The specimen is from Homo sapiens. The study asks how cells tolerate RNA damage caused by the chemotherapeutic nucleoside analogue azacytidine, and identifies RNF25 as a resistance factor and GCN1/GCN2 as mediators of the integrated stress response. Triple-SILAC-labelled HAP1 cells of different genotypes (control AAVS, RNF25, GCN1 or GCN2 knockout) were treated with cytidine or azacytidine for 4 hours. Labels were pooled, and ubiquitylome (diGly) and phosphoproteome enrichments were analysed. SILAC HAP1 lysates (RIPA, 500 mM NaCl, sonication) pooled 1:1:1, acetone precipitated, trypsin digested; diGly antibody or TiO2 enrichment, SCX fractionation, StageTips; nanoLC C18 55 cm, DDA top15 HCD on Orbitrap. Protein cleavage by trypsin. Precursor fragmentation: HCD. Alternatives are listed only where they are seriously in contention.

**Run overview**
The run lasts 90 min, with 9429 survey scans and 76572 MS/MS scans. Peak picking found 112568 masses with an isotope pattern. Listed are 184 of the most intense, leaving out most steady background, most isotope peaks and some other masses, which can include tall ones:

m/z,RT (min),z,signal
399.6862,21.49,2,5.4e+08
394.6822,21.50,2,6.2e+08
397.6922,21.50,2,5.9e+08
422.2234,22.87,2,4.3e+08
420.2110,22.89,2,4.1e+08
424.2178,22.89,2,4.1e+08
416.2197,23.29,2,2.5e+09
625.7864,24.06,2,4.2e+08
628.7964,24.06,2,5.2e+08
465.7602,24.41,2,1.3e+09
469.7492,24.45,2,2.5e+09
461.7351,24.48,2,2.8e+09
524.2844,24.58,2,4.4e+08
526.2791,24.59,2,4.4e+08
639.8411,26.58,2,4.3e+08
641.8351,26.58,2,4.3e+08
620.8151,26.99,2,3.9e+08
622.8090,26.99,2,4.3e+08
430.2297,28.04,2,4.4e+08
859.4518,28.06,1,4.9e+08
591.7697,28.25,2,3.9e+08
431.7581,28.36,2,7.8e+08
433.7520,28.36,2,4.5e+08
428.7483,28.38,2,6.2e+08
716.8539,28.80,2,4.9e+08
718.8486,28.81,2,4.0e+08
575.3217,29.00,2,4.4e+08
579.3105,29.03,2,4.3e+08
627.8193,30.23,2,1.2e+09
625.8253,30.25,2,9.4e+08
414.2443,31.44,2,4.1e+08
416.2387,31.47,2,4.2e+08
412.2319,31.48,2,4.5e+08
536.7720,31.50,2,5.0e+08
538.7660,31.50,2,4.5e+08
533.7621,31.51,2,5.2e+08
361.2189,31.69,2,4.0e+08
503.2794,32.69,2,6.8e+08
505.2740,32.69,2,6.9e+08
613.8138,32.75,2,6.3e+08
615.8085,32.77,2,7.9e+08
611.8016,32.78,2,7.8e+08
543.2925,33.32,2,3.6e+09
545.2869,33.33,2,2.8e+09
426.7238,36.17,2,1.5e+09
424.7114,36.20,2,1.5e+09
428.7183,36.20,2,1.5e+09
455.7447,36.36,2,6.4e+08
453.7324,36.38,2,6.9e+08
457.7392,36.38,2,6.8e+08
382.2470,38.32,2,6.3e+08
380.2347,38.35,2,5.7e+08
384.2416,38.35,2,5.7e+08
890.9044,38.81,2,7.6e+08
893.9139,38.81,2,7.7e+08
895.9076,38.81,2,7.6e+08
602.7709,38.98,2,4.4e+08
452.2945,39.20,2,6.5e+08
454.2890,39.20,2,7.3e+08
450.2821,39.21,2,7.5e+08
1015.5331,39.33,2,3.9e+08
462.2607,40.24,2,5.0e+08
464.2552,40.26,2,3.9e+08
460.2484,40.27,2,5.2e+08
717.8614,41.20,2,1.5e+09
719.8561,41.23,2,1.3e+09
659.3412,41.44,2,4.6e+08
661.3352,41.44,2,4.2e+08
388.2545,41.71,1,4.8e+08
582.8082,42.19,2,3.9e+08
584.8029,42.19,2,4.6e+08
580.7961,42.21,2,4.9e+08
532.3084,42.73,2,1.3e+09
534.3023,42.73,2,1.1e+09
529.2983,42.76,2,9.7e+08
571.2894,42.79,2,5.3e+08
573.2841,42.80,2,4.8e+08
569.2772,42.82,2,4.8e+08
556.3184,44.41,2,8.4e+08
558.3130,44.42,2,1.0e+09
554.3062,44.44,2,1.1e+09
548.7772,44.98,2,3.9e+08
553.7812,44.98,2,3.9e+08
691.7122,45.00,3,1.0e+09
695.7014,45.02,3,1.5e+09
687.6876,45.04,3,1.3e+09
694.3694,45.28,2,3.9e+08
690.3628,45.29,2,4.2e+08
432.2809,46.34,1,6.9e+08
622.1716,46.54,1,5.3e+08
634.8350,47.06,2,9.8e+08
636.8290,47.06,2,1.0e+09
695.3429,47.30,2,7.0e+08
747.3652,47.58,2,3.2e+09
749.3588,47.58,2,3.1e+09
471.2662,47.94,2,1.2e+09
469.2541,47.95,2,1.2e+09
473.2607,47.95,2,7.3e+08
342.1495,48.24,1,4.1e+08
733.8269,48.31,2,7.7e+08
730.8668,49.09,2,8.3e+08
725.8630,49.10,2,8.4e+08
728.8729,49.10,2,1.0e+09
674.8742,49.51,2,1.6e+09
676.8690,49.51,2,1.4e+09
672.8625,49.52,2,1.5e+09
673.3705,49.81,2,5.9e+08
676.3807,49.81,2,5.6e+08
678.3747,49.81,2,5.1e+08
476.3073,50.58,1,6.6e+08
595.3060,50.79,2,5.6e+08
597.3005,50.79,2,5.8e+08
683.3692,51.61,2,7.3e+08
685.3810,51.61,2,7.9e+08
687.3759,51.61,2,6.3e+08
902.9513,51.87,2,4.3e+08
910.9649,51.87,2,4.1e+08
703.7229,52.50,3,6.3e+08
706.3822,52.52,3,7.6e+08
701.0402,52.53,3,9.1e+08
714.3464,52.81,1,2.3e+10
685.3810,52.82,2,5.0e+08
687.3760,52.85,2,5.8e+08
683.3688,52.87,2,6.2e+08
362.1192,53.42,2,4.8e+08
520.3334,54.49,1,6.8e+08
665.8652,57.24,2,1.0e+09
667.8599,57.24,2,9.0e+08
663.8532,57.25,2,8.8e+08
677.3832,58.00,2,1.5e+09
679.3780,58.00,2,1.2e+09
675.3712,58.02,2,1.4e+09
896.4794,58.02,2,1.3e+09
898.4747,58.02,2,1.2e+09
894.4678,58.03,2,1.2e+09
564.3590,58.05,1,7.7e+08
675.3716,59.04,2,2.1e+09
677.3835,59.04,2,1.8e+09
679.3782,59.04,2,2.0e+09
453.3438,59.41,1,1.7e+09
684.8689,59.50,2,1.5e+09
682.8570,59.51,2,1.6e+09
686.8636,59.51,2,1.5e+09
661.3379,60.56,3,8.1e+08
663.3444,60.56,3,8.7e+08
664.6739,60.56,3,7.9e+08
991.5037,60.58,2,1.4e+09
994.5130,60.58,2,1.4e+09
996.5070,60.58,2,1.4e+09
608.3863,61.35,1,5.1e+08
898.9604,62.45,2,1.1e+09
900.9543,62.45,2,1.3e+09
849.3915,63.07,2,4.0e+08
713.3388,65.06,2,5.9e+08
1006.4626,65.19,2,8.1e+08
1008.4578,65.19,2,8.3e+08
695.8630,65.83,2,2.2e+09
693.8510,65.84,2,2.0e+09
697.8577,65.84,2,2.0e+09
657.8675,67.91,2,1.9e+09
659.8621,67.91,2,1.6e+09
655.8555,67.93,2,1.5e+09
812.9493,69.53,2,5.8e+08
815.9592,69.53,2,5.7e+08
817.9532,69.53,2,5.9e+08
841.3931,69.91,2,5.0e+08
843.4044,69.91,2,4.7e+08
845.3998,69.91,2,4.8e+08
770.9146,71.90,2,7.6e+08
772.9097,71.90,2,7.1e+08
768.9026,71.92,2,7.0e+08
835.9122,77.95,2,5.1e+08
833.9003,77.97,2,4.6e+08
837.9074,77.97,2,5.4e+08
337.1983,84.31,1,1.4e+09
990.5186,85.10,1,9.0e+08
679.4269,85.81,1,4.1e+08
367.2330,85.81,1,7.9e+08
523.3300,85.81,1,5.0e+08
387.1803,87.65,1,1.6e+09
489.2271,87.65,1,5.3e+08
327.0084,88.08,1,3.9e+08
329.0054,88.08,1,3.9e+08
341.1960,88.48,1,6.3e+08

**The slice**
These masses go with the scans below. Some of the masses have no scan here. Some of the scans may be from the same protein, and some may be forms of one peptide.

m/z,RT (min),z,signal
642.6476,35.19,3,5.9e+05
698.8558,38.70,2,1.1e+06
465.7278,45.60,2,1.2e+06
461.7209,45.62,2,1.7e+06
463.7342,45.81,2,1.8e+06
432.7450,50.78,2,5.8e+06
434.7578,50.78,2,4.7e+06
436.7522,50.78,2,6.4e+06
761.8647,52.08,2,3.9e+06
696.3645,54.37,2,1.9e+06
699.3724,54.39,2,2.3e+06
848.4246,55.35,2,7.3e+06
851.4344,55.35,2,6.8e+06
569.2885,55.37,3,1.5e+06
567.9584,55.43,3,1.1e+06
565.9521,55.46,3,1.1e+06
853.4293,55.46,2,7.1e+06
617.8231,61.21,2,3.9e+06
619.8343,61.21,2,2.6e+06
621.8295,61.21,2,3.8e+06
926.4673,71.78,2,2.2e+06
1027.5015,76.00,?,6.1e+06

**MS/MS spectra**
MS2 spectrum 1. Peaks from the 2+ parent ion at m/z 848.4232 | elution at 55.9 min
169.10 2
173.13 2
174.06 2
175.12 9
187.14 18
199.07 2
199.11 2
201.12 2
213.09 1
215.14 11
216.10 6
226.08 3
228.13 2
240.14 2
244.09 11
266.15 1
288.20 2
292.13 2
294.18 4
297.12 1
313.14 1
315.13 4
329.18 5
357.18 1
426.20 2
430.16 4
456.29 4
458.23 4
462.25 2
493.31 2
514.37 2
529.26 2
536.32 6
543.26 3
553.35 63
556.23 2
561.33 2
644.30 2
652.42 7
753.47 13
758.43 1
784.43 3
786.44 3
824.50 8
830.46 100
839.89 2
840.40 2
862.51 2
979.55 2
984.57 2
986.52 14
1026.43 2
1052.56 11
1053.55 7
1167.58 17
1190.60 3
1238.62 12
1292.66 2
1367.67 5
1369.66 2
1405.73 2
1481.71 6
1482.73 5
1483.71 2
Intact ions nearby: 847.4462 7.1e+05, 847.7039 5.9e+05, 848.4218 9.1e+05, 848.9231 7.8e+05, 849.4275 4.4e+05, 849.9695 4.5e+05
Top candidate: TLNEADC[+125.0477]ATVPPAIR 0.90
Protein: Succinate dehydrogenase [ubiquinone] flavoprotein subunit, mitochondrial (SDHA, P31040)
Fragment assignments:
169.10: internal PA
173.13: internal TV-CO
175.12: y1
187.14: a2
201.12: internal TV
215.14: b2
216.10: internal NE-CO
226.08: internal NE-H2O
228.13: internal LN
244.09: internal NE
266.15: internal PPA
288.20: y2
294.18: internal VPP
297.12: internal NEA-H2O
315.13: internal NEA
329.18: b3
357.18: internal LNE
430.16: internal NEAD
456.29: y4
458.23: b4
529.26: b5
536.32: y5-NH3
553.35: y5
644.30: b6
652.42: y6
753.47: y7
824.50: y8
1026.43: b9-H2O
1052.56: y9
1167.58: y10
1238.62: y11
1367.67: y12
1481.71: y13

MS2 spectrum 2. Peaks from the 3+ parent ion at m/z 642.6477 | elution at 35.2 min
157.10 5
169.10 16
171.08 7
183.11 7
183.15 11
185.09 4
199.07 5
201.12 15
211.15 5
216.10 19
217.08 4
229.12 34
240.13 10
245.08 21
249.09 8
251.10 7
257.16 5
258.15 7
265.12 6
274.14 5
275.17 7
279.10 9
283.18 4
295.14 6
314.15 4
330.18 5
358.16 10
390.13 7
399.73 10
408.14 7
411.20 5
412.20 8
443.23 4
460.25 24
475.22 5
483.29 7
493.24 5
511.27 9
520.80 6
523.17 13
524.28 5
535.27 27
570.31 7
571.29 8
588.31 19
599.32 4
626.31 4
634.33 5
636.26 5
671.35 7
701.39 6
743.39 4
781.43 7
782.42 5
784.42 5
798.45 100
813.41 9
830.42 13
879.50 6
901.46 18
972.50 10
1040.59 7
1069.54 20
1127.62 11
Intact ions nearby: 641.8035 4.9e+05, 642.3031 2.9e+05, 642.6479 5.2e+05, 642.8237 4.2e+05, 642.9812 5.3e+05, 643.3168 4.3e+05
Top candidate: IDEYDYSK[+114.0429]PIQGQQK 0.99
Protein: Succinate dehydrogenase [ubiquinone] flavoprotein subunit, mitochondrial (SDHA, P31040)
Fragment assignments:
183.15: internal PI-CO
201.12: a2
211.15: internal PI
217.08: internal DE-CO
229.12: b2
245.08: internal DE
251.10: internal YS
257.16: y2-H2O
258.15: y2-NH3
275.17: y2
279.10: internal YD
314.15: internal QGQ
330.18: internal SK[+114.0429]
358.16: b3
390.13: internal DEY-H2O
399.73: y7++
408.14: internal DEY
443.23: y4-NH3
460.25: y4
493.24: internal YSK[+114.0429]
520.80: y8++
523.17: internal DEYD
524.28: internal PIQGQ
571.29: y5-NH3
588.31: y5
701.39: y6
781.43: y7-NH3
798.45: y7
1040.59: y8
1127.62: y9

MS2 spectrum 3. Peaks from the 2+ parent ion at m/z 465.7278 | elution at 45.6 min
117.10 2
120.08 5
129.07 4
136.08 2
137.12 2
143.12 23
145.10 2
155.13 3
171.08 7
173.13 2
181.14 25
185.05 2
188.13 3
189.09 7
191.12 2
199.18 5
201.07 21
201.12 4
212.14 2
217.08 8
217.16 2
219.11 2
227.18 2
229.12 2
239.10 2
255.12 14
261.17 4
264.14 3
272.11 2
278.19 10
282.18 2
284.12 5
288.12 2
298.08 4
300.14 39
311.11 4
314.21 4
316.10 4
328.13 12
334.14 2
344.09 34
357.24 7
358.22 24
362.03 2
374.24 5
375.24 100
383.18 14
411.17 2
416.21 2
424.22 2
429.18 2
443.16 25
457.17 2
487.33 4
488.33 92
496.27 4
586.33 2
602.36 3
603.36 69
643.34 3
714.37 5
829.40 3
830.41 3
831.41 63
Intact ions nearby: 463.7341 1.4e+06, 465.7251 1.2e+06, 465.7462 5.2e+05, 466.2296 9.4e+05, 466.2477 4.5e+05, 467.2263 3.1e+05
Top candidate: TDAFIC[+125.0477]K[+8.0142] 0.90
Protein: U6 snRNA (guanine-N(2))-methyltransferase THUMPD2 (THUMPD2, Q9BTF0)
Fragment assignments:
120.08: Imm-F
137.12: y1-H2O
155.13: y1
189.09: a2
217.08: b2
288.12: b3
383.18: y2
496.27: y3
643.34: y4
714.37: y5
829.40: y6

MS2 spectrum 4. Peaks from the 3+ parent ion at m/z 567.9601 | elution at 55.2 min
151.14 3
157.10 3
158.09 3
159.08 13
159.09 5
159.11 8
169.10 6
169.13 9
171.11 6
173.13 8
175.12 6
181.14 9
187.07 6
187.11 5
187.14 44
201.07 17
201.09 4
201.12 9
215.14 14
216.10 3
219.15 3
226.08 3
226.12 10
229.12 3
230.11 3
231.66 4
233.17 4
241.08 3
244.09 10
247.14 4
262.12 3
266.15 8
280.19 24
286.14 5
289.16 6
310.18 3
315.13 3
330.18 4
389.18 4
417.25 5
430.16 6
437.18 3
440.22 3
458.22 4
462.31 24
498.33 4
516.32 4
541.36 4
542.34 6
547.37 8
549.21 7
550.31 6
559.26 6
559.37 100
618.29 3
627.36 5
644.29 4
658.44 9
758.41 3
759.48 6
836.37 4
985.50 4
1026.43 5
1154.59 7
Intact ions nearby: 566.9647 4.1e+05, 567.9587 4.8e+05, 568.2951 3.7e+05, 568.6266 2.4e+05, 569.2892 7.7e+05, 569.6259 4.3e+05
Against scan 1, the neutral mass is about 6.03 Da heavier. The peaks in common include scan 1's b2, b4 and b6. Shifted by that mass: that scan's y4 to 462.31, y5 to 559.37, y6 to 658.44, y7 to 759.48.
Top candidate: TLNEADC[+125.0477]ATVPPAIR[+6.0201] 0.90
Protein: Succinate dehydrogenase [ubiquinone] flavoprotein subunit, mitochondrial (SDHA, P31040)
Fragment assignments:
159.08: internal AD-CO
169.10: internal PA
173.13: internal TV-CO
181.14: y1
187.07: internal AD
187.14: a2
201.12: internal TV
215.14: b2
216.10: internal NE-CO
226.08: internal NE-H2O
231.66: y4++
244.09: internal NE
266.15: internal PPA
280.19: y5++
315.13: internal NEA
430.16: internal NEAD
440.22: b4-H2O
458.22: b4
462.31: y4
542.34: y5-NH3
559.37: y5
644.29: b6
658.44: y6
759.48: y7
1026.43: b9-H2O

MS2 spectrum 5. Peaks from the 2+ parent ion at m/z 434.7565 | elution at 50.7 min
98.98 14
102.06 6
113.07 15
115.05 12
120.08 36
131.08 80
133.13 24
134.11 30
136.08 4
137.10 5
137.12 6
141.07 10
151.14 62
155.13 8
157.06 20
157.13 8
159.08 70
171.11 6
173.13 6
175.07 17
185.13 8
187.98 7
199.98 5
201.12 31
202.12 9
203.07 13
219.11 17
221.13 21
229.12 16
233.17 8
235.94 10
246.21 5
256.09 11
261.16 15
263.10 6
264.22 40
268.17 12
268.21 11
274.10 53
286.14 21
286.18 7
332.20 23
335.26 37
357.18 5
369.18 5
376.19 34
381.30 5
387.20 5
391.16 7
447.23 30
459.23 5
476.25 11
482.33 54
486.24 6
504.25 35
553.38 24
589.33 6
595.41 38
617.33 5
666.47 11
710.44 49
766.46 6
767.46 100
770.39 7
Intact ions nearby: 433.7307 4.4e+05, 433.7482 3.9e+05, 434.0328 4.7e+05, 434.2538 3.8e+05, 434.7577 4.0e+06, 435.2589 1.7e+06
Top candidate: TGDLFAIK[+4.0251] 0.99
Protein: Serine/threonine-protein kinase TBK1 (TBK1, Q9UHD2)
Fragment assignments:
120.08: Imm-F
131.08: a2
133.13: y1-H2O
134.11: y1-NH3
141.07: b2-H2O
151.14: y1
157.13: internal AI-CO
159.08: b2
185.13: internal AI
201.12: internal DL-CO
219.11: internal FA
229.12: internal DL
233.17: internal LF-CO
246.21: y2-H2O
256.09: b3-H2O
261.16: internal LF
264.22: y2
274.10: b3
286.14: internal GDL
332.20: internal LFA
335.26: y3
369.18: b4-H2O
376.19: internal DLF
447.23: internal DLFA
482.33: y4
595.41: y5
710.44: y6
767.46: y7

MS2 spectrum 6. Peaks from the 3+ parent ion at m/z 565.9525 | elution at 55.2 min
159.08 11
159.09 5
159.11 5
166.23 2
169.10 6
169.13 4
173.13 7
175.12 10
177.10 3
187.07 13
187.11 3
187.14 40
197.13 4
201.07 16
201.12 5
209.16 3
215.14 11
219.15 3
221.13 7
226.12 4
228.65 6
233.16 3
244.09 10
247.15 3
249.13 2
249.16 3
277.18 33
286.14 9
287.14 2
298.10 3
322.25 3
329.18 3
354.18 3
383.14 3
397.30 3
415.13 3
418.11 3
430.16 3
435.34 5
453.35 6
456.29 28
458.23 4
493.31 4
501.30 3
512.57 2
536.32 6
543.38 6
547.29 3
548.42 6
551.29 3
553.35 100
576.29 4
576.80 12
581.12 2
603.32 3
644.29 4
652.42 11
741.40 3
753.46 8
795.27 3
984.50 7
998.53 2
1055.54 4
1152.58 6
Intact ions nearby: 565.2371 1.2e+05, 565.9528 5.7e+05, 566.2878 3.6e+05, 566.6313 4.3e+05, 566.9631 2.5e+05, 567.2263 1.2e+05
Same neutral mass as scan 1, at another charge. The peaks in common include that scan's b3, b4, b6, y1, y4, y5, y6 and y7.
Top candidate: TLNEADC[+125.0477]ATVPPAIR 0.90
Protein: Succinate dehydrogenase [ubiquinone] flavoprotein subunit, mitochondrial (SDHA, P31040)
Fragment assignments:
159.08: internal AD-CO
169.10: internal PA
173.13: internal TV-CO
175.12: y1
187.07: internal AD
187.14: a2
197.13: b2-H2O
201.12: internal TV
215.14: b2
228.65: y4++
244.09: internal NE
277.18: y5++
329.18: b3
415.13: internal ADC[+125.0477]
430.16: internal NEAD
456.29: y4
458.23: b4
536.32: y5-NH3
553.35: y5
644.29: b6
652.42: y6
753.46: y7

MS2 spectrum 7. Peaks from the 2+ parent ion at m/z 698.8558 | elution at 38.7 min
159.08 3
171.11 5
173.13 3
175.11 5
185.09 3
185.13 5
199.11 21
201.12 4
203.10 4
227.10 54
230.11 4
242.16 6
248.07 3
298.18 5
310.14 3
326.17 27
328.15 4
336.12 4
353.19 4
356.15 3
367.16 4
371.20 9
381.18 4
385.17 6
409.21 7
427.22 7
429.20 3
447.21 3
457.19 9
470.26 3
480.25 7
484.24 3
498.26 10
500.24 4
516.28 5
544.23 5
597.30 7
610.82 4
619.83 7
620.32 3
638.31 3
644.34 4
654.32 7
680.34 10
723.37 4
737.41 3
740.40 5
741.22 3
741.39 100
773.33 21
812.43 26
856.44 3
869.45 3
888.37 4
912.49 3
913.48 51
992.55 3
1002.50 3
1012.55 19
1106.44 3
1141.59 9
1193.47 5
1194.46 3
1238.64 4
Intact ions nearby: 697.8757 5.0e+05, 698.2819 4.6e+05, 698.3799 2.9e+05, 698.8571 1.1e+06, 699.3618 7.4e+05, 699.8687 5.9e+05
Top candidate: SAPEVTAPGAPAYR[+10.0083] 0.99
Protein: Unconventional myosin-Va (MYO5A, Q9Y4I1)
Fragment assignments:
159.08: b2
173.13: internal VT-CO
185.13: y1
199.11: internal PE-CO
201.12: internal VT
227.10: internal PE
326.17: internal PEV
367.16: b4-H2O
371.20: y7++
385.17: b4
427.22: internal PEVT
484.24: b5
498.26: internal PEVTA
516.28: y4
610.82: y12-H2O++
619.83: y12++
638.31: b7-H2O
644.34: y6
741.39: y7
812.43: y8
913.48: y9
1012.55: y10
1141.59: y11
1238.64: y12

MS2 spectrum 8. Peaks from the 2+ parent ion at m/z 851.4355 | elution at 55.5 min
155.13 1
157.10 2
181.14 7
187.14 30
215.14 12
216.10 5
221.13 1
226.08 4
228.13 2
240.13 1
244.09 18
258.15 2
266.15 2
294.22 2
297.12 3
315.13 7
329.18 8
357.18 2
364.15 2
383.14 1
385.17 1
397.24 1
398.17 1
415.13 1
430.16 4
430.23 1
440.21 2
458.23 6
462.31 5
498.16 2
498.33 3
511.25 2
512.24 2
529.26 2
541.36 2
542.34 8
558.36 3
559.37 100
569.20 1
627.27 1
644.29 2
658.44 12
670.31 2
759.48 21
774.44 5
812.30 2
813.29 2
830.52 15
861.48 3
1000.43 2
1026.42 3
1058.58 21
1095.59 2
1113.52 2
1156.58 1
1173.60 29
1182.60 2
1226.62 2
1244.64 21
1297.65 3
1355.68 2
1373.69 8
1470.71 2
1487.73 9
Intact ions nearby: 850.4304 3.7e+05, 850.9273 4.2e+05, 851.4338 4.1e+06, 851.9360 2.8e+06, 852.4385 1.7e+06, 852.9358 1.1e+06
The same neutral mass as scan 4, in a different charge state and at about the same time. Shared peaks include that scan's b2, b4, b6, y1, y4, y5, y6 and y7.
Top candidate: TLNEADC[+125.0477]ATVPPAIR[+6.0201] 0.90
Protein: Succinate dehydrogenase [ubiquinone] flavoprotein subunit, mitochondrial (SDHA, P31040)
Fragment assignments:
181.14: y1
187.14: a2
215.14: b2
216.10: internal NE-CO
226.08: internal NE-H2O
228.13: internal LN
244.09: internal NE
266.15: internal PPA
294.22: y2
297.12: internal NEA-H2O
315.13: internal NEA
329.18: b3
357.18: internal LNE
415.13: internal ADC[+125.0477]
430.16: internal NEAD
430.23: a4
440.21: b4-H2O
458.23: b4
462.31: y4
511.25: b5-H2O
512.24: b5-NH3
529.26: b5
542.34: y5-NH3
559.37: y5
627.27: b6-NH3
644.29: b6
658.44: y6
759.48: y7
830.52: y8
1026.42: b9-H2O
1058.58: y9
1156.58: y10-NH3
1173.60: y10
1226.62: y11-H2O
1244.64: y11
1355.68: y12-H2O
1373.69: y12
1470.71: y13-NH3
1487.73: y13

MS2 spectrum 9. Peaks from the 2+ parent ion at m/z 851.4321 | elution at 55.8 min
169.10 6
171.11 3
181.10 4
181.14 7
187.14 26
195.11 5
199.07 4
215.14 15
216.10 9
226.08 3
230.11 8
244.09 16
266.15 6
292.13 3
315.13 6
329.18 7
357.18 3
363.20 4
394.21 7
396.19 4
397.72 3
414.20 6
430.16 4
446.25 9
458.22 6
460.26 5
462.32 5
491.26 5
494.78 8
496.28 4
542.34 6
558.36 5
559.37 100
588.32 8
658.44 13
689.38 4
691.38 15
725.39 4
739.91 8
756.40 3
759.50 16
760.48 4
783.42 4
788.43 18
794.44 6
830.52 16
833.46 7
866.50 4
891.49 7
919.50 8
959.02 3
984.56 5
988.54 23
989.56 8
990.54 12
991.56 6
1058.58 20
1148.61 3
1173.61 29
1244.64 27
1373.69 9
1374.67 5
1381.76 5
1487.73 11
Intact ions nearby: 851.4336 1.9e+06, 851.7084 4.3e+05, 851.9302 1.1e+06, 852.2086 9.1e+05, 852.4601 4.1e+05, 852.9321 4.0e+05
The same precursor as scan 8 and at about the same time. Shared peaks include that scan's y5, y6, y8, y9, y10, y11, y12 and y13.
Top candidate: TLNEADC[+125.0477]ATVPPAIR[+6.0201] 0.90
Protein: Succinate dehydrogenase [ubiquinone] flavoprotein subunit, mitochondrial (SDHA, P31040)
Fragment assignments:
169.10: internal PA
181.14: y1
187.14: a2
195.11: internal PP
215.14: b2
216.10: internal NE-CO
226.08: internal NE-H2O
244.09: internal NE
315.13: internal NEA
329.18: b3
357.18: internal LNE
430.16: internal NEAD
458.22: b4
462.32: y4
542.34: y5-NH3
559.37: y5
658.44: y6
830.52: y8
1058.58: y9
1173.61: y10
1244.64: y11
1373.69: y12
1487.73: y13

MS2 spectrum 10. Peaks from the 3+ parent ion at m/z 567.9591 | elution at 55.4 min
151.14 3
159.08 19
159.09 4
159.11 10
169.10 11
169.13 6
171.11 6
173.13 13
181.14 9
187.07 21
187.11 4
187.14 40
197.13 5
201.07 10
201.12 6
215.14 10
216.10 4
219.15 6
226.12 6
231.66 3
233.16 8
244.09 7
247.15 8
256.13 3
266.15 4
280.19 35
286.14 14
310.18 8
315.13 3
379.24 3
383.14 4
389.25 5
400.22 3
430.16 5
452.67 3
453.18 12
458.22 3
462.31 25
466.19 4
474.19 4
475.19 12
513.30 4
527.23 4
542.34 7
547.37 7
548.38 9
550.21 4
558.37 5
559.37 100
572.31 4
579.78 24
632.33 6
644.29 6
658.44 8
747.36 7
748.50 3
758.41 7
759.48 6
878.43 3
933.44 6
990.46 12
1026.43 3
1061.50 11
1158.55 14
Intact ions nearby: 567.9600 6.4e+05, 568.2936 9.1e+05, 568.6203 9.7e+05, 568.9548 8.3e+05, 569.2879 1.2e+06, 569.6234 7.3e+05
Same neutral mass as scan 8, in a different charge state and at about the same time. Shared peaks include scan 8's b2, b4, b6, y1, y4, y5, y6 and y7.
Top candidate: TLNEADC[+125.0477]ATVPPAIR[+6.0201] 0.90
Protein: Succinate dehydrogenase [ubiquinone] flavoprotein subunit, mitochondrial (SDHA, P31040)
Fragment assignments:
159.08: internal AD-CO
169.10: internal PA
173.13: internal TV-CO
181.14: y1
187.07: internal AD
187.14: a2
197.13: b2-H2O
201.12: internal TV
215.14: b2
216.10: internal NE-CO
231.66: y4++
244.09: internal NE
266.15: internal PPA
280.19: y5++
315.13: internal NEA
430.16: internal NEAD
458.22: b4
462.31: y4
542.34: y5-NH3
559.37: y5
644.29: b6
658.44: y6
759.48: y7
1026.43: b9-H2O

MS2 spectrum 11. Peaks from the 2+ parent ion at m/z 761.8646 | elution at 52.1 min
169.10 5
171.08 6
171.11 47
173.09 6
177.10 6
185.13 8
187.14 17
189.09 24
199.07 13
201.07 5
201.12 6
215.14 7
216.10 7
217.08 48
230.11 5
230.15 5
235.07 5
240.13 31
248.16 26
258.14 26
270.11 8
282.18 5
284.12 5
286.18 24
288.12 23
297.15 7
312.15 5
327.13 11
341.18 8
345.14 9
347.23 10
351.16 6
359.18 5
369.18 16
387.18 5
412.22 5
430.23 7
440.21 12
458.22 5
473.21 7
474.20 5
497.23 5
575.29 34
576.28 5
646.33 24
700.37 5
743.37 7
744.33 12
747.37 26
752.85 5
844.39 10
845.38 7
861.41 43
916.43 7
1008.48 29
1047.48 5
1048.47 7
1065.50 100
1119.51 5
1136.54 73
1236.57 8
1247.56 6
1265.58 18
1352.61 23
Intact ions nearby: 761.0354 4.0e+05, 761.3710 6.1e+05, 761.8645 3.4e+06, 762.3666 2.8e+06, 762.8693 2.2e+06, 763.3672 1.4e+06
Top candidate: GLSEAGFNTAC[+125.0477]VTK 0.90
Protein: Succinate dehydrogenase [ubiquinone] flavoprotein subunit, mitochondrial (SDHA, P31040)
Fragment assignments:
171.11: b2
173.09: internal TA
189.09: internal SE-CO
199.07: internal SE-H2O
201.12: internal LS
216.10: internal NT
217.08: internal SE
230.15: a3
240.13: b3-H2O
248.16: y2
258.14: b3
270.11: internal SEA-H2O
288.12: internal SEA
345.14: internal SEAG
347.23: y3
369.18: b4-H2O
440.21: b5-H2O
497.23: b6-H2O
575.29: y4
646.33: y5
747.37: y6
752.85: p-H2O++
844.39: y7-NH3
861.41: y7
1008.48: y8
1065.50: y9
1119.51: y10-NH3
1136.54: y10
1265.58: y11
1352.61: y12

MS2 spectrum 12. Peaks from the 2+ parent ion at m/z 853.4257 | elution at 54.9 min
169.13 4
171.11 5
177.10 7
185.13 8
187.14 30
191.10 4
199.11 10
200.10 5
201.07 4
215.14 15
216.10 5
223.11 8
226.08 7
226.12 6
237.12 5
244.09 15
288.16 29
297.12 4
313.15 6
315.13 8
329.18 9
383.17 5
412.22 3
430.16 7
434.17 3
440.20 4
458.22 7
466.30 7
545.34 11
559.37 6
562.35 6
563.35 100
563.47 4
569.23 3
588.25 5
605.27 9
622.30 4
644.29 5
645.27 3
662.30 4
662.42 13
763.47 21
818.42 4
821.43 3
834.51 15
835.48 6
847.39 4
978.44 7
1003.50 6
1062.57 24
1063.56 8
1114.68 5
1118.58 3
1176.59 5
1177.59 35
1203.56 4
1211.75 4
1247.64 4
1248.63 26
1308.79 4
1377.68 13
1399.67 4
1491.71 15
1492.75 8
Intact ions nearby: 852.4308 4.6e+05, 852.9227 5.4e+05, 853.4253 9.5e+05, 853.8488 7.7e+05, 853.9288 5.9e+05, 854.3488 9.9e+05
Relative to scan 6, this peptide measures about 10.00 Da heavier. Shared peaks include that scan's b2, b3, b4 and b6. Moved by the same mass: scan 6's y4 to 466.30, y5 to 563.35, y6 to 662.42, y7 to 763.47.
Top candidate: TLNEADC[+125.0477]ATVPPAIR[+10.0083] 0.90
Protein: Succinate dehydrogenase [ubiquinone] flavoprotein subunit, mitochondrial (SDHA, P31040)
Fragment assignments:
185.13: y1
187.14: a2
215.14: b2
216.10: internal NE-CO
226.08: internal NE-H2O
244.09: internal NE
297.12: internal NEA-H2O
315.13: internal NEA
329.18: b3
430.16: internal NEAD
458.22: b4
466.30: y4
563.35: y5
644.29: b6
662.42: y6
763.47: y7
834.51: y8
1062.57: y9
1177.59: y10
1248.63: y11
1377.68: y12
1491.71: y13

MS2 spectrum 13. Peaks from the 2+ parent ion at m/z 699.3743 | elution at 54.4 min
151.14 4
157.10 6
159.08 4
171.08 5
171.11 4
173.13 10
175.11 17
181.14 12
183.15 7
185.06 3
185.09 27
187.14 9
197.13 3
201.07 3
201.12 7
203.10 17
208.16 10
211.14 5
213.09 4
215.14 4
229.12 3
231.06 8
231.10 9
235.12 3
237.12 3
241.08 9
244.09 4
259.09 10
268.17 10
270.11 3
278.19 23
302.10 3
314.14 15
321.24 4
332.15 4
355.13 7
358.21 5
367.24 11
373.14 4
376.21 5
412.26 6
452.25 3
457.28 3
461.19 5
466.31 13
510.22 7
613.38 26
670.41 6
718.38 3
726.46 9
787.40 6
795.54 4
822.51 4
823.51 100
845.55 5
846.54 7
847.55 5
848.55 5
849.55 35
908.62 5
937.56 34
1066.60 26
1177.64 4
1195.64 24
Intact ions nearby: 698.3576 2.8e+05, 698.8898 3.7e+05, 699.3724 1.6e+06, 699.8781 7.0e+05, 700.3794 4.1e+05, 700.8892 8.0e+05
Top candidate: TTEENPIFVVSR[+6.0201] 0.99
Protein: Serine/threonine-protein kinase TBK1 (TBK1, Q9UHD2)
Fragment assignments:
175.11: a2
181.14: y1
183.15: internal PI-CO
185.09: b2-H2O
203.10: b2
211.14: internal PI
213.09: internal TE-H2O
231.10: internal TE
241.08: internal EE-H2O
244.09: internal EN
259.09: internal EE
268.17: y2
314.14: b3-H2O
332.15: b3
355.13: internal EEN-H2O
367.24: y3
373.14: internal EEN
412.26: y7++
457.28: internal PIFV
461.19: b4
466.31: y4
613.38: y5
726.46: y6
823.51: y7
937.56: y8
1066.60: y9
1177.64: y10-H2O
1195.64: y10

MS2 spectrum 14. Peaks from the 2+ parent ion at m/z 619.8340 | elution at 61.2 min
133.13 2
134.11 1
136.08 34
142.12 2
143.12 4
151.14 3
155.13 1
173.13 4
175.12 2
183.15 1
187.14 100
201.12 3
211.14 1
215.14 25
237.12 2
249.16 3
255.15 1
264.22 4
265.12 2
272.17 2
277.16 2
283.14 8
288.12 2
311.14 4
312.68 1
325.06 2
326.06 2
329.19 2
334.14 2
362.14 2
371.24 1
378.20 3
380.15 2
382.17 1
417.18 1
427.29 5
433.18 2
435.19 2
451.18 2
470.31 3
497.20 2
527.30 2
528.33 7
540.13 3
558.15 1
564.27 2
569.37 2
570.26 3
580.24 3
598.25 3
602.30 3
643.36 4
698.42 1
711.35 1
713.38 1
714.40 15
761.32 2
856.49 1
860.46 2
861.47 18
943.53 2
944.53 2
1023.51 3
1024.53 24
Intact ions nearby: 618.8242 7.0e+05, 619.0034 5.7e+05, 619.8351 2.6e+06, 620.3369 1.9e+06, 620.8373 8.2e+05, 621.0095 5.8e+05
Top candidate: TLYFADTYLK[+4.0251] 0.99
Protein: LLGL scribble cell polarity complex component 2 (LLGL2, Q6P1M3)
Fragment assignments:
133.13: y1-H2O
134.11: y1-NH3
136.08: Imm-Y
151.14: y1
187.14: a2
215.14: b2
237.12: internal TY-CO
249.16: internal LY-CO
264.22: y2
265.12: internal TY
277.16: internal LY
283.14: internal YF-CO
288.12: internal ADT
311.14: internal YF
334.14: internal FAD
362.14: internal DTY-H2O
378.20: b3
380.15: internal DTY
382.17: internal YFA
427.29: y3
435.19: internal FADT
451.18: internal ADTY
497.20: internal YFAD
528.33: y4
643.36: y5
714.40: y6
861.47: y7
1024.53: y8

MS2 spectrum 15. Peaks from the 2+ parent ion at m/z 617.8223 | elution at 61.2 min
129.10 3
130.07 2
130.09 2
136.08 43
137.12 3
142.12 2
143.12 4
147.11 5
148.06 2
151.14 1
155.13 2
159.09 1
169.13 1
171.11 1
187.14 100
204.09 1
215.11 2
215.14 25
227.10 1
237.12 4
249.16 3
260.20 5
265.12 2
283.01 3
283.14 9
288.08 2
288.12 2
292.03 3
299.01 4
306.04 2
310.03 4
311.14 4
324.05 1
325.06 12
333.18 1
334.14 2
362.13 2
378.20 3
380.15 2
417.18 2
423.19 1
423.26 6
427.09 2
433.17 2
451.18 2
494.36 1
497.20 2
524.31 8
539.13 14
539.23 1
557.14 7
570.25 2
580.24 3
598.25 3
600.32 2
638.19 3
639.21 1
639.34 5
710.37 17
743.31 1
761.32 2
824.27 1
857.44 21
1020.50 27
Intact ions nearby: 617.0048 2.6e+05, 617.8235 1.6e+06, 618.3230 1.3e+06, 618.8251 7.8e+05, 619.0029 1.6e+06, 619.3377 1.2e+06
Against scan 14, the neutral mass is about 4.02 Da lighter. Shared peaks include that scan's b2 and b3. Moved by the same mass: that scan's y1 to 147.11, y2 to 260.20, y3 to 423.26, y4 to 524.31, y5 to 639.34.
Top candidate: TLYFADTYLK 0.99
Protein: LLGL scribble cell polarity complex component 2 (LLGL2, Q6P1M3)
Fragment assignments:
129.10: y1-H2O
130.09: y1-NH3
136.08: Imm-Y
147.11: y1
187.14: a2
215.14: b2
237.12: internal TY-CO
260.20: y2
265.12: internal TY
283.14: internal YF-CO
288.12: internal ADT
311.14: internal YF
334.14: internal FAD
362.13: internal DTY-H2O
378.20: b3
380.15: internal DTY
423.26: y3
451.18: internal ADTY
497.20: internal YFAD
524.31: y4
639.34: y5
710.37: y6
857.44: y7
1020.50: y8

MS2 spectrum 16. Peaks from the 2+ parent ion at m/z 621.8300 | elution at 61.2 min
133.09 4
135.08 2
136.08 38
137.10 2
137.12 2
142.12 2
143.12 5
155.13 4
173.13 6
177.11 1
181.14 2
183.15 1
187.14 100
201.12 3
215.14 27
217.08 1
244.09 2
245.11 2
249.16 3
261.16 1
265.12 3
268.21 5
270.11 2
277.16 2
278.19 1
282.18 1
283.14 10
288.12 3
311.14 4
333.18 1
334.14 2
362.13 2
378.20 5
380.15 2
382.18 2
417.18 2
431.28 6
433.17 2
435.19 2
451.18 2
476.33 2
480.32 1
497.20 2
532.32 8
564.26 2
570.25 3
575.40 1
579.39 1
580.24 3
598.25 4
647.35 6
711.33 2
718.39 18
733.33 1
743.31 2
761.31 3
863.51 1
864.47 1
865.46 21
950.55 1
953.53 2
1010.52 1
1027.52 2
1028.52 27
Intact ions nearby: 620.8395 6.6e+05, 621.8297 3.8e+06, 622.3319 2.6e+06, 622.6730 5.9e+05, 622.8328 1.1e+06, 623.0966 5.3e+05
Compared with scan 15, the neutral mass is about 8.02 Da heavier. Recurring here: scan 15's b2 and b3. Moved by the same mass: scan 15's y1 to 155.13, y2 to 268.21, y3 to 431.28, y4 to 532.32, y5 to 647.35.
Top candidate: TLYFADTYLK[+8.0142] 0.99
Protein: LLGL scribble cell polarity complex component 2 (LLGL2, Q6P1M3)
Fragment assignments:
136.08: Imm-Y
137.12: y1-H2O
155.13: y1
187.14: a2
215.14: b2
217.08: internal DT
249.16: internal LY-CO
265.12: internal TY
268.21: y2
270.11: internal ADT-H2O
277.16: internal LY
283.14: internal YF-CO
288.12: internal ADT
311.14: internal YF
334.14: internal FAD
362.13: internal DTY-H2O
378.20: b3
380.15: internal DTY
382.18: internal YFA
431.28: y3
435.19: internal FADT
451.18: internal ADTY
497.20: internal YFAD
532.32: y4
647.35: y5
711.33: b6
718.39: y6
865.46: y7
1010.52: y8-H2O
1028.52: y8

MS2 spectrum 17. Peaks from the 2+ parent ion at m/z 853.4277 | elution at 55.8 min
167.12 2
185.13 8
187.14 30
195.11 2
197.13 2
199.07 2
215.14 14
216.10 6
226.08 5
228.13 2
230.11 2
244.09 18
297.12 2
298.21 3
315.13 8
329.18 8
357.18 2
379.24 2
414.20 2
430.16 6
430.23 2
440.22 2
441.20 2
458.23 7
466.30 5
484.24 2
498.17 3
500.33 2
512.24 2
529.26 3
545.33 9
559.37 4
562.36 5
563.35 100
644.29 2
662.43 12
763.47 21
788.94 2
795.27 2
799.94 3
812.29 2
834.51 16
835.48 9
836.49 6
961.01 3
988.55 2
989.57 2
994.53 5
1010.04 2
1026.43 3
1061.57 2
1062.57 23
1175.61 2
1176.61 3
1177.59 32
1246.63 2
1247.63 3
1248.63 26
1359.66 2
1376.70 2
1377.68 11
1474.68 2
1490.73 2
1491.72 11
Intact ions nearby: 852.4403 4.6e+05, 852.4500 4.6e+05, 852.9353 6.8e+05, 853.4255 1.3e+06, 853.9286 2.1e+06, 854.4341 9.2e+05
Same precursor as scan 12. The peaks in common include that scan's y6, y7, y8, y9, y10, y11, y12 and y13.
Top candidate: TLNEADC[+125.0477]ATVPPAIR[+10.0083] 0.90
Protein: Succinate dehydrogenase [ubiquinone] flavoprotein subunit, mitochondrial (SDHA, P31040)
Fragment assignments:
167.12: internal PP-CO
185.13: y1
187.14: a2
195.11: internal PP
197.13: b2-H2O
215.14: b2
216.10: internal NE-CO
226.08: internal NE-H2O
228.13: internal LN
244.09: internal NE
297.12: internal NEA-H2O
298.21: y2
315.13: internal NEA
329.18: b3
357.18: internal LNE
379.24: internal PPAI
430.16: internal NEAD
430.23: a4
440.22: b4-H2O
441.20: b4-NH3
458.23: b4
466.30: y4
512.24: b5-NH3
529.26: b5
563.35: y5
644.29: b6
662.43: y6
763.47: y7
834.51: y8
1062.57: y9
1177.59: y10
1248.63: y11
1359.66: y12-H2O
1377.68: y12
1474.68: y13-NH3
1491.72: y13

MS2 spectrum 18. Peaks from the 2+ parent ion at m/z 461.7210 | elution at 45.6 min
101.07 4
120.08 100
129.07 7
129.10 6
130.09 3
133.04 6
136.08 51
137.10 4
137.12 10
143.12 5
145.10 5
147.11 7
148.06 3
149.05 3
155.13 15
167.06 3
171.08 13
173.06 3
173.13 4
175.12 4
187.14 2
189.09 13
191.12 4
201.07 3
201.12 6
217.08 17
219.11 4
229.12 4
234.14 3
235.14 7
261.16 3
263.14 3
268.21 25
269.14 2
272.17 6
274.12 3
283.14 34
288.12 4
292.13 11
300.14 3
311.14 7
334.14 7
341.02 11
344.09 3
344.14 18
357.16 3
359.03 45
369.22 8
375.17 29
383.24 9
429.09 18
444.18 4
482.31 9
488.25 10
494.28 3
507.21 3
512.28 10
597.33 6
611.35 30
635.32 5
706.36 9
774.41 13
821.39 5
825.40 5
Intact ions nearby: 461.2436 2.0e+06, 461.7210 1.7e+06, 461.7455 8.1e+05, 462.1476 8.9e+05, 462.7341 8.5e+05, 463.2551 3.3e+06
Against scan 3, this peptide measures about 8.01 Da lighter. Shared peaks include scan 3's b2 and b3. Moved by the same mass: scan 3's y1 to 147.11, y2 to 375.17, y3 to 488.25, y4 to 635.32, y5 to 706.36.
Top candidate: TDAFIC[+125.0477]K 0.90
Protein: U6 snRNA (guanine-N(2))-methyltransferase THUMPD2 (THUMPD2, Q9BTF0)
Fragment assignments:
120.08: Imm-F
129.10: y1-H2O
130.09: y1-NH3
147.11: y1
189.09: a2
217.08: b2
288.12: b3
334.14: internal DAF
357.16: y2-H2O
375.17: y2
488.25: y3
635.32: y4
706.36: y5
821.39: y6

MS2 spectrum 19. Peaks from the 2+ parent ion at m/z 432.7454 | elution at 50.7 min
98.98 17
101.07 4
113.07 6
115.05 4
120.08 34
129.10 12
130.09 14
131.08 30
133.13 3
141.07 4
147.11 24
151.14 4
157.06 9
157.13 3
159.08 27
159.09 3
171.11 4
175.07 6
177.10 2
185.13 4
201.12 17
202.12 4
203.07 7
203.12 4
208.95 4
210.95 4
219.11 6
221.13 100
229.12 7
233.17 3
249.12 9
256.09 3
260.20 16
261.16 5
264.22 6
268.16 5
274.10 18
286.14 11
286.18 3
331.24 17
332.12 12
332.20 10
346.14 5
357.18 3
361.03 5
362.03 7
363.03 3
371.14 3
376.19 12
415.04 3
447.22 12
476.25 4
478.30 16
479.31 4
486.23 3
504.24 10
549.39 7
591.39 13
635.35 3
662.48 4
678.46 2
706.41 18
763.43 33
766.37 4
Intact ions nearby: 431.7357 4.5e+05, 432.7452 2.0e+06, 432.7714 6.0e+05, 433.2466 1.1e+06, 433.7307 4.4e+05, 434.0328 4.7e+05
Compared with scan 5, the neutral mass is about 4.02 Da lighter. The peaks in common include scan 5's b2 and b3. Shifted by that mass: that scan's y1 to 147.11, y2 to 260.20, y3 to 331.24, y5 to 591.39, y6 to 706.41.
Top candidate: TGDLFAIK 0.99
Protein: Serine/threonine-protein kinase TBK1 (TBK1, Q9UHD2)
Fragment assignments:
120.08: Imm-F
129.10: y1-H2O
130.09: y1-NH3
131.08: a2
141.07: b2-H2O
147.11: y1
157.13: internal AI-CO
159.08: b2
185.13: internal AI
201.12: internal DL-CO
219.11: internal FA
229.12: internal DL
233.17: internal LF-CO
256.09: b3-H2O
260.20: y2
261.16: internal LF
274.10: b3
286.14: internal GDL
331.24: y3
332.20: internal LFA
376.19: internal DLF
447.22: internal DLFA
591.39: y5
706.41: y6
763.43: y7

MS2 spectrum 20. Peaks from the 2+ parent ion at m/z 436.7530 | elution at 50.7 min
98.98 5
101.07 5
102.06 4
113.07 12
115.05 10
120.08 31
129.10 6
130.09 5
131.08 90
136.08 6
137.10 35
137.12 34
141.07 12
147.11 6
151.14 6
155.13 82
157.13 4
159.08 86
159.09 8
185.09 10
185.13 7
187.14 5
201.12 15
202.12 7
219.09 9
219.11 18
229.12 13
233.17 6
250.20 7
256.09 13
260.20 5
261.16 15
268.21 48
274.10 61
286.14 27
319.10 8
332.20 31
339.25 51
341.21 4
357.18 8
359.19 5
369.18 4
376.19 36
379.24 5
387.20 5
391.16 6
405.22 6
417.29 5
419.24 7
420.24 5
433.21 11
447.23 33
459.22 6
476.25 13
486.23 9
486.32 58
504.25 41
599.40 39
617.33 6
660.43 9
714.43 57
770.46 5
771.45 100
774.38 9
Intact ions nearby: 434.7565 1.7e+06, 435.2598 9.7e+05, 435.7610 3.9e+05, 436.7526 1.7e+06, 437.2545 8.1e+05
Against scan 19, this peptide measures about 8.02 Da heavier. Recurring here: scan 19's b2 and b3. Shifted by that mass: that scan's y1 to 155.13, y2 to 268.21, y3 to 339.25, y5 to 599.40, y6 to 714.43.
Top candidate: TGDLFAIK[+8.0142] 0.99
Protein: Serine/threonine-protein kinase TBK1 (TBK1, Q9UHD2)
Fragment assignments:
120.08: Imm-F
131.08: a2
137.12: y1-H2O
141.07: b2-H2O
155.13: y1
157.13: internal AI-CO
159.08: b2
185.13: internal AI
201.12: internal DL-CO
219.11: internal FA
229.12: internal DL
233.17: internal LF-CO
250.20: y2-H2O
256.09: b3-H2O
261.16: internal LF
268.21: y2
274.10: b3
286.14: internal GDL
332.20: internal LFA
339.25: y3
369.18: b4-H2O
376.19: internal DLF
433.21: internal GDLF
447.23: internal DLFA
486.32: y4
599.40: y5
714.43: y6
771.45: y7

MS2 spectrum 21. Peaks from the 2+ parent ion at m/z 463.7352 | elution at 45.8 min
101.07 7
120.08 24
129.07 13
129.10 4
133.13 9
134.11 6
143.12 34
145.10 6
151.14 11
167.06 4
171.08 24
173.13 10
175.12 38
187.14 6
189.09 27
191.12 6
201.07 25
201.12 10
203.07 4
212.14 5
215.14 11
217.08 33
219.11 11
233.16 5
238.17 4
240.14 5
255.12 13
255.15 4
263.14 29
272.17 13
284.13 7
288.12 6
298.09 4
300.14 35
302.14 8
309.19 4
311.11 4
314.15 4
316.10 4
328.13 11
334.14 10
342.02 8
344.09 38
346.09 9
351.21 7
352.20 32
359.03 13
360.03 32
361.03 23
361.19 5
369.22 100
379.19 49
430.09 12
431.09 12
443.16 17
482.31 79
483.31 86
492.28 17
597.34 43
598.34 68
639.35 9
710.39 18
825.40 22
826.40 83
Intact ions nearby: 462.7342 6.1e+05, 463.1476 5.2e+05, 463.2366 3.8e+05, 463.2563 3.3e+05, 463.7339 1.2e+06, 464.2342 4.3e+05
Compared with scan 18, this peptide measures about 4.03 Da heavier. The peaks in common include scan 18's b2 and b3. Shifted by that mass: scan 18's y1 to 151.14, y2 to 379.19, y3 to 492.28, y4 to 639.35, y5 to 710.39.
Top candidate: TDAFIC[+125.0477]K[+4.0251] 0.90
Protein: U6 snRNA (guanine-N(2))-methyltransferase THUMPD2 (THUMPD2, Q9BTF0)
Fragment assignments:
120.08: Imm-F
133.13: y1-H2O
134.11: y1-NH3
151.14: y1
189.09: a2
217.08: b2
288.12: b3
361.19: y2-H2O
379.19: y2
492.28: y3
639.35: y4
710.39: y5

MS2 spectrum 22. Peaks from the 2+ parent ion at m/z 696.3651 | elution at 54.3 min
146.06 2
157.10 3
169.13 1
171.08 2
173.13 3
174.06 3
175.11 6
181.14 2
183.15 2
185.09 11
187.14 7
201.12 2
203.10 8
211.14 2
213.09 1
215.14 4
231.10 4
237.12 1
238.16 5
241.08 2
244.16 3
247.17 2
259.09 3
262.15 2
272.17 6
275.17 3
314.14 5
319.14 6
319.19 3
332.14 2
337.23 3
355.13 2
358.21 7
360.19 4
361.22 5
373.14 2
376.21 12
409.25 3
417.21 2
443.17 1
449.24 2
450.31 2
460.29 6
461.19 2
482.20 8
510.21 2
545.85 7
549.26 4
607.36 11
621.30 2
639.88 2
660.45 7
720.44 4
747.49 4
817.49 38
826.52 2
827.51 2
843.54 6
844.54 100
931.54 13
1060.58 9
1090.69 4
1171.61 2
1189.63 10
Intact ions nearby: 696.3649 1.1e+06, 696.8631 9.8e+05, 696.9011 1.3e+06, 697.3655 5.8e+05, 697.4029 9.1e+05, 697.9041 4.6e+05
Against scan 13, this peptide measures about 6.02 Da lighter. Recurring here: that scan's b2, b3 and b4. Moved by the same mass: that scan's y2 to 262.15, y3 to 361.22, y4 to 460.29, y5 to 607.36, y6 to 720.44.
Top candidate: TTEENPIFVVSR 0.99
Protein: Serine/threonine-protein kinase TBK1 (TBK1, Q9UHD2)
Fragment assignments:
175.11: a2
185.09: b2-H2O
203.10: b2
262.15: y2
314.14: b3-H2O
332.14: b3
355.13: internal EEN-H2O
361.22: y3
373.14: internal EEN
409.25: y7++
443.17: b4-H2O
460.29: y4
461.19: b4
607.36: y5
720.44: y6
817.49: y7
931.54: y8
1060.58: y9
1171.61: y10-H2O
1189.63: y10

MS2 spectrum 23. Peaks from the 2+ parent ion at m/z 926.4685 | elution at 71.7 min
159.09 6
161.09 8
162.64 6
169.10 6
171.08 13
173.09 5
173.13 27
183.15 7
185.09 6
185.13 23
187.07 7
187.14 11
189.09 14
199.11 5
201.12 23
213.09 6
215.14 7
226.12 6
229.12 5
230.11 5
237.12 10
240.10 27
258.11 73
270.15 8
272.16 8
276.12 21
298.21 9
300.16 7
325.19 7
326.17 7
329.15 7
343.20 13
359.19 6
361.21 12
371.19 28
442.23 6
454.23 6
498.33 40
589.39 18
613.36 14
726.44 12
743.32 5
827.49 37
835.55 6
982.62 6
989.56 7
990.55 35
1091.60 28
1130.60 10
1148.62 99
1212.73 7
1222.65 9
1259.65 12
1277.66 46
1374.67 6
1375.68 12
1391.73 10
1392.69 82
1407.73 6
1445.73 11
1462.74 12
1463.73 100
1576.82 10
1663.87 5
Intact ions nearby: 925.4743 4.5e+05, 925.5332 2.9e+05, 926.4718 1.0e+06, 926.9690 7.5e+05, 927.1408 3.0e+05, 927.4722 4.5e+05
Top candidate: TSSIADEGTYTLDSILR[+10.0083] 0.99
Protein: Unconventional myosin-Va (MYO5A, Q9Y4I1)
Fragment assignments:
161.09: a2
171.08: b2-H2O
173.13: internal SI-CO
185.13: y1
187.07: internal AD
187.14: internal TL-CO
189.09: b2
201.12: internal SI
215.14: internal TL
229.12: internal LD
258.11: b3-H2O
272.16: internal SIA
276.12: b3
298.21: y2
300.16: internal IAD
359.19: internal SSIA
371.19: b4-H2O
442.23: b5-H2O
498.33: y4
613.36: y5
726.44: y6
743.32: b8-H2O
827.49: y7
990.55: y8
1091.60: y9
1130.60: y10-H2O
1148.62: y10
1259.65: y11-H2O
1277.66: y11
1374.67: y12-H2O
1392.69: y12
1445.73: y13-H2O
1463.73: y13
1576.82: y14

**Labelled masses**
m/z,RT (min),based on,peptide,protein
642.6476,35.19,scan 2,IDEYDYSK[+114.0429]PIQGQQK,SDHA
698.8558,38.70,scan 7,SAPEVTAPGAPAYR[+10.0083],MYO5A
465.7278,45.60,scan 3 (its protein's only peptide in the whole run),TDAFIC[+125.0477]K[+8.0142],THUMPD2 (rests on one peptide)
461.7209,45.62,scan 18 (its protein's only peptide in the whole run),TDAFIC[+125.0477]K,THUMPD2 (rests on one peptide)
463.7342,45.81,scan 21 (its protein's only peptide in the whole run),TDAFIC[+125.0477]K[+4.0251],THUMPD2 (rests on one peptide)
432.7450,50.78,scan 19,TGDLFAIK,TBK1
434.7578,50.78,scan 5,TGDLFAIK[+4.0251],TBK1
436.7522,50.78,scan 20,TGDLFAIK[+8.0142],TBK1
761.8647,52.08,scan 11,GLSEAGFNTAC[+125.0477]VTK,SDHA
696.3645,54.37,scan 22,TTEENPIFVVSR,TBK1
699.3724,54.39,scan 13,TTEENPIFVVSR[+6.0201],TBK1
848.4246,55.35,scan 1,TLNEADC[+125.0477]ATVPPAIR,SDHA
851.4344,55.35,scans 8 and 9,TLNEADC[+125.0477]ATVPPAIR[+6.0201],SDHA
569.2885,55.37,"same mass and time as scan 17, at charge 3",TLNEADC[+125.0477]ATVPPAIR[+10.0083],SDHA
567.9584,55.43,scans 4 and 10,TLNEADC[+125.0477]ATVPPAIR[+6.0201],SDHA
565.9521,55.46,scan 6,TLNEADC[+125.0477]ATVPPAIR,SDHA
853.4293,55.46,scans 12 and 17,TLNEADC[+125.0477]ATVPPAIR[+10.0083],SDHA
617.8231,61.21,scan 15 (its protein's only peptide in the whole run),TLYFADTYLK,LLGL2 (rests on one peptide)
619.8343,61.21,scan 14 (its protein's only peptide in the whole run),TLYFADTYLK[+4.0251],LLGL2 (rests on one peptide)
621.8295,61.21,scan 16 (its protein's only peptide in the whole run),TLYFADTYLK[+8.0142],LLGL2 (rests on one peptide)
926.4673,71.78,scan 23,TSSIADEGTYTLDSILR[+10.0083],MYO5A
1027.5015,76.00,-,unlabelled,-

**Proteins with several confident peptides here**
- Scans 1, 2, 4, 6, 8, 9, 10, 11, 12 and 17: 3 peptides of Succinate dehydrogenase [ubiquinone] flavoprotein subunit, mitochondrial (SDHA, P31040). These scans cover residues 79-92, 601-615 and 648-662 of its 664 residues.
- Scans 5, 13, 19, 20 and 22: 2 peptides of Serine/threonine-protein kinase TBK1 (TBK1, Q9UHD2). These scans cover residues 31-38 and 373-384 of its 729 residues.
- Scans 7 and 23: 2 peptides of Unconventional myosin-Va (MYO5A, Q9Y4I1). These scans cover residues 1233-1246 and 1650-1666 of its 1855 residues.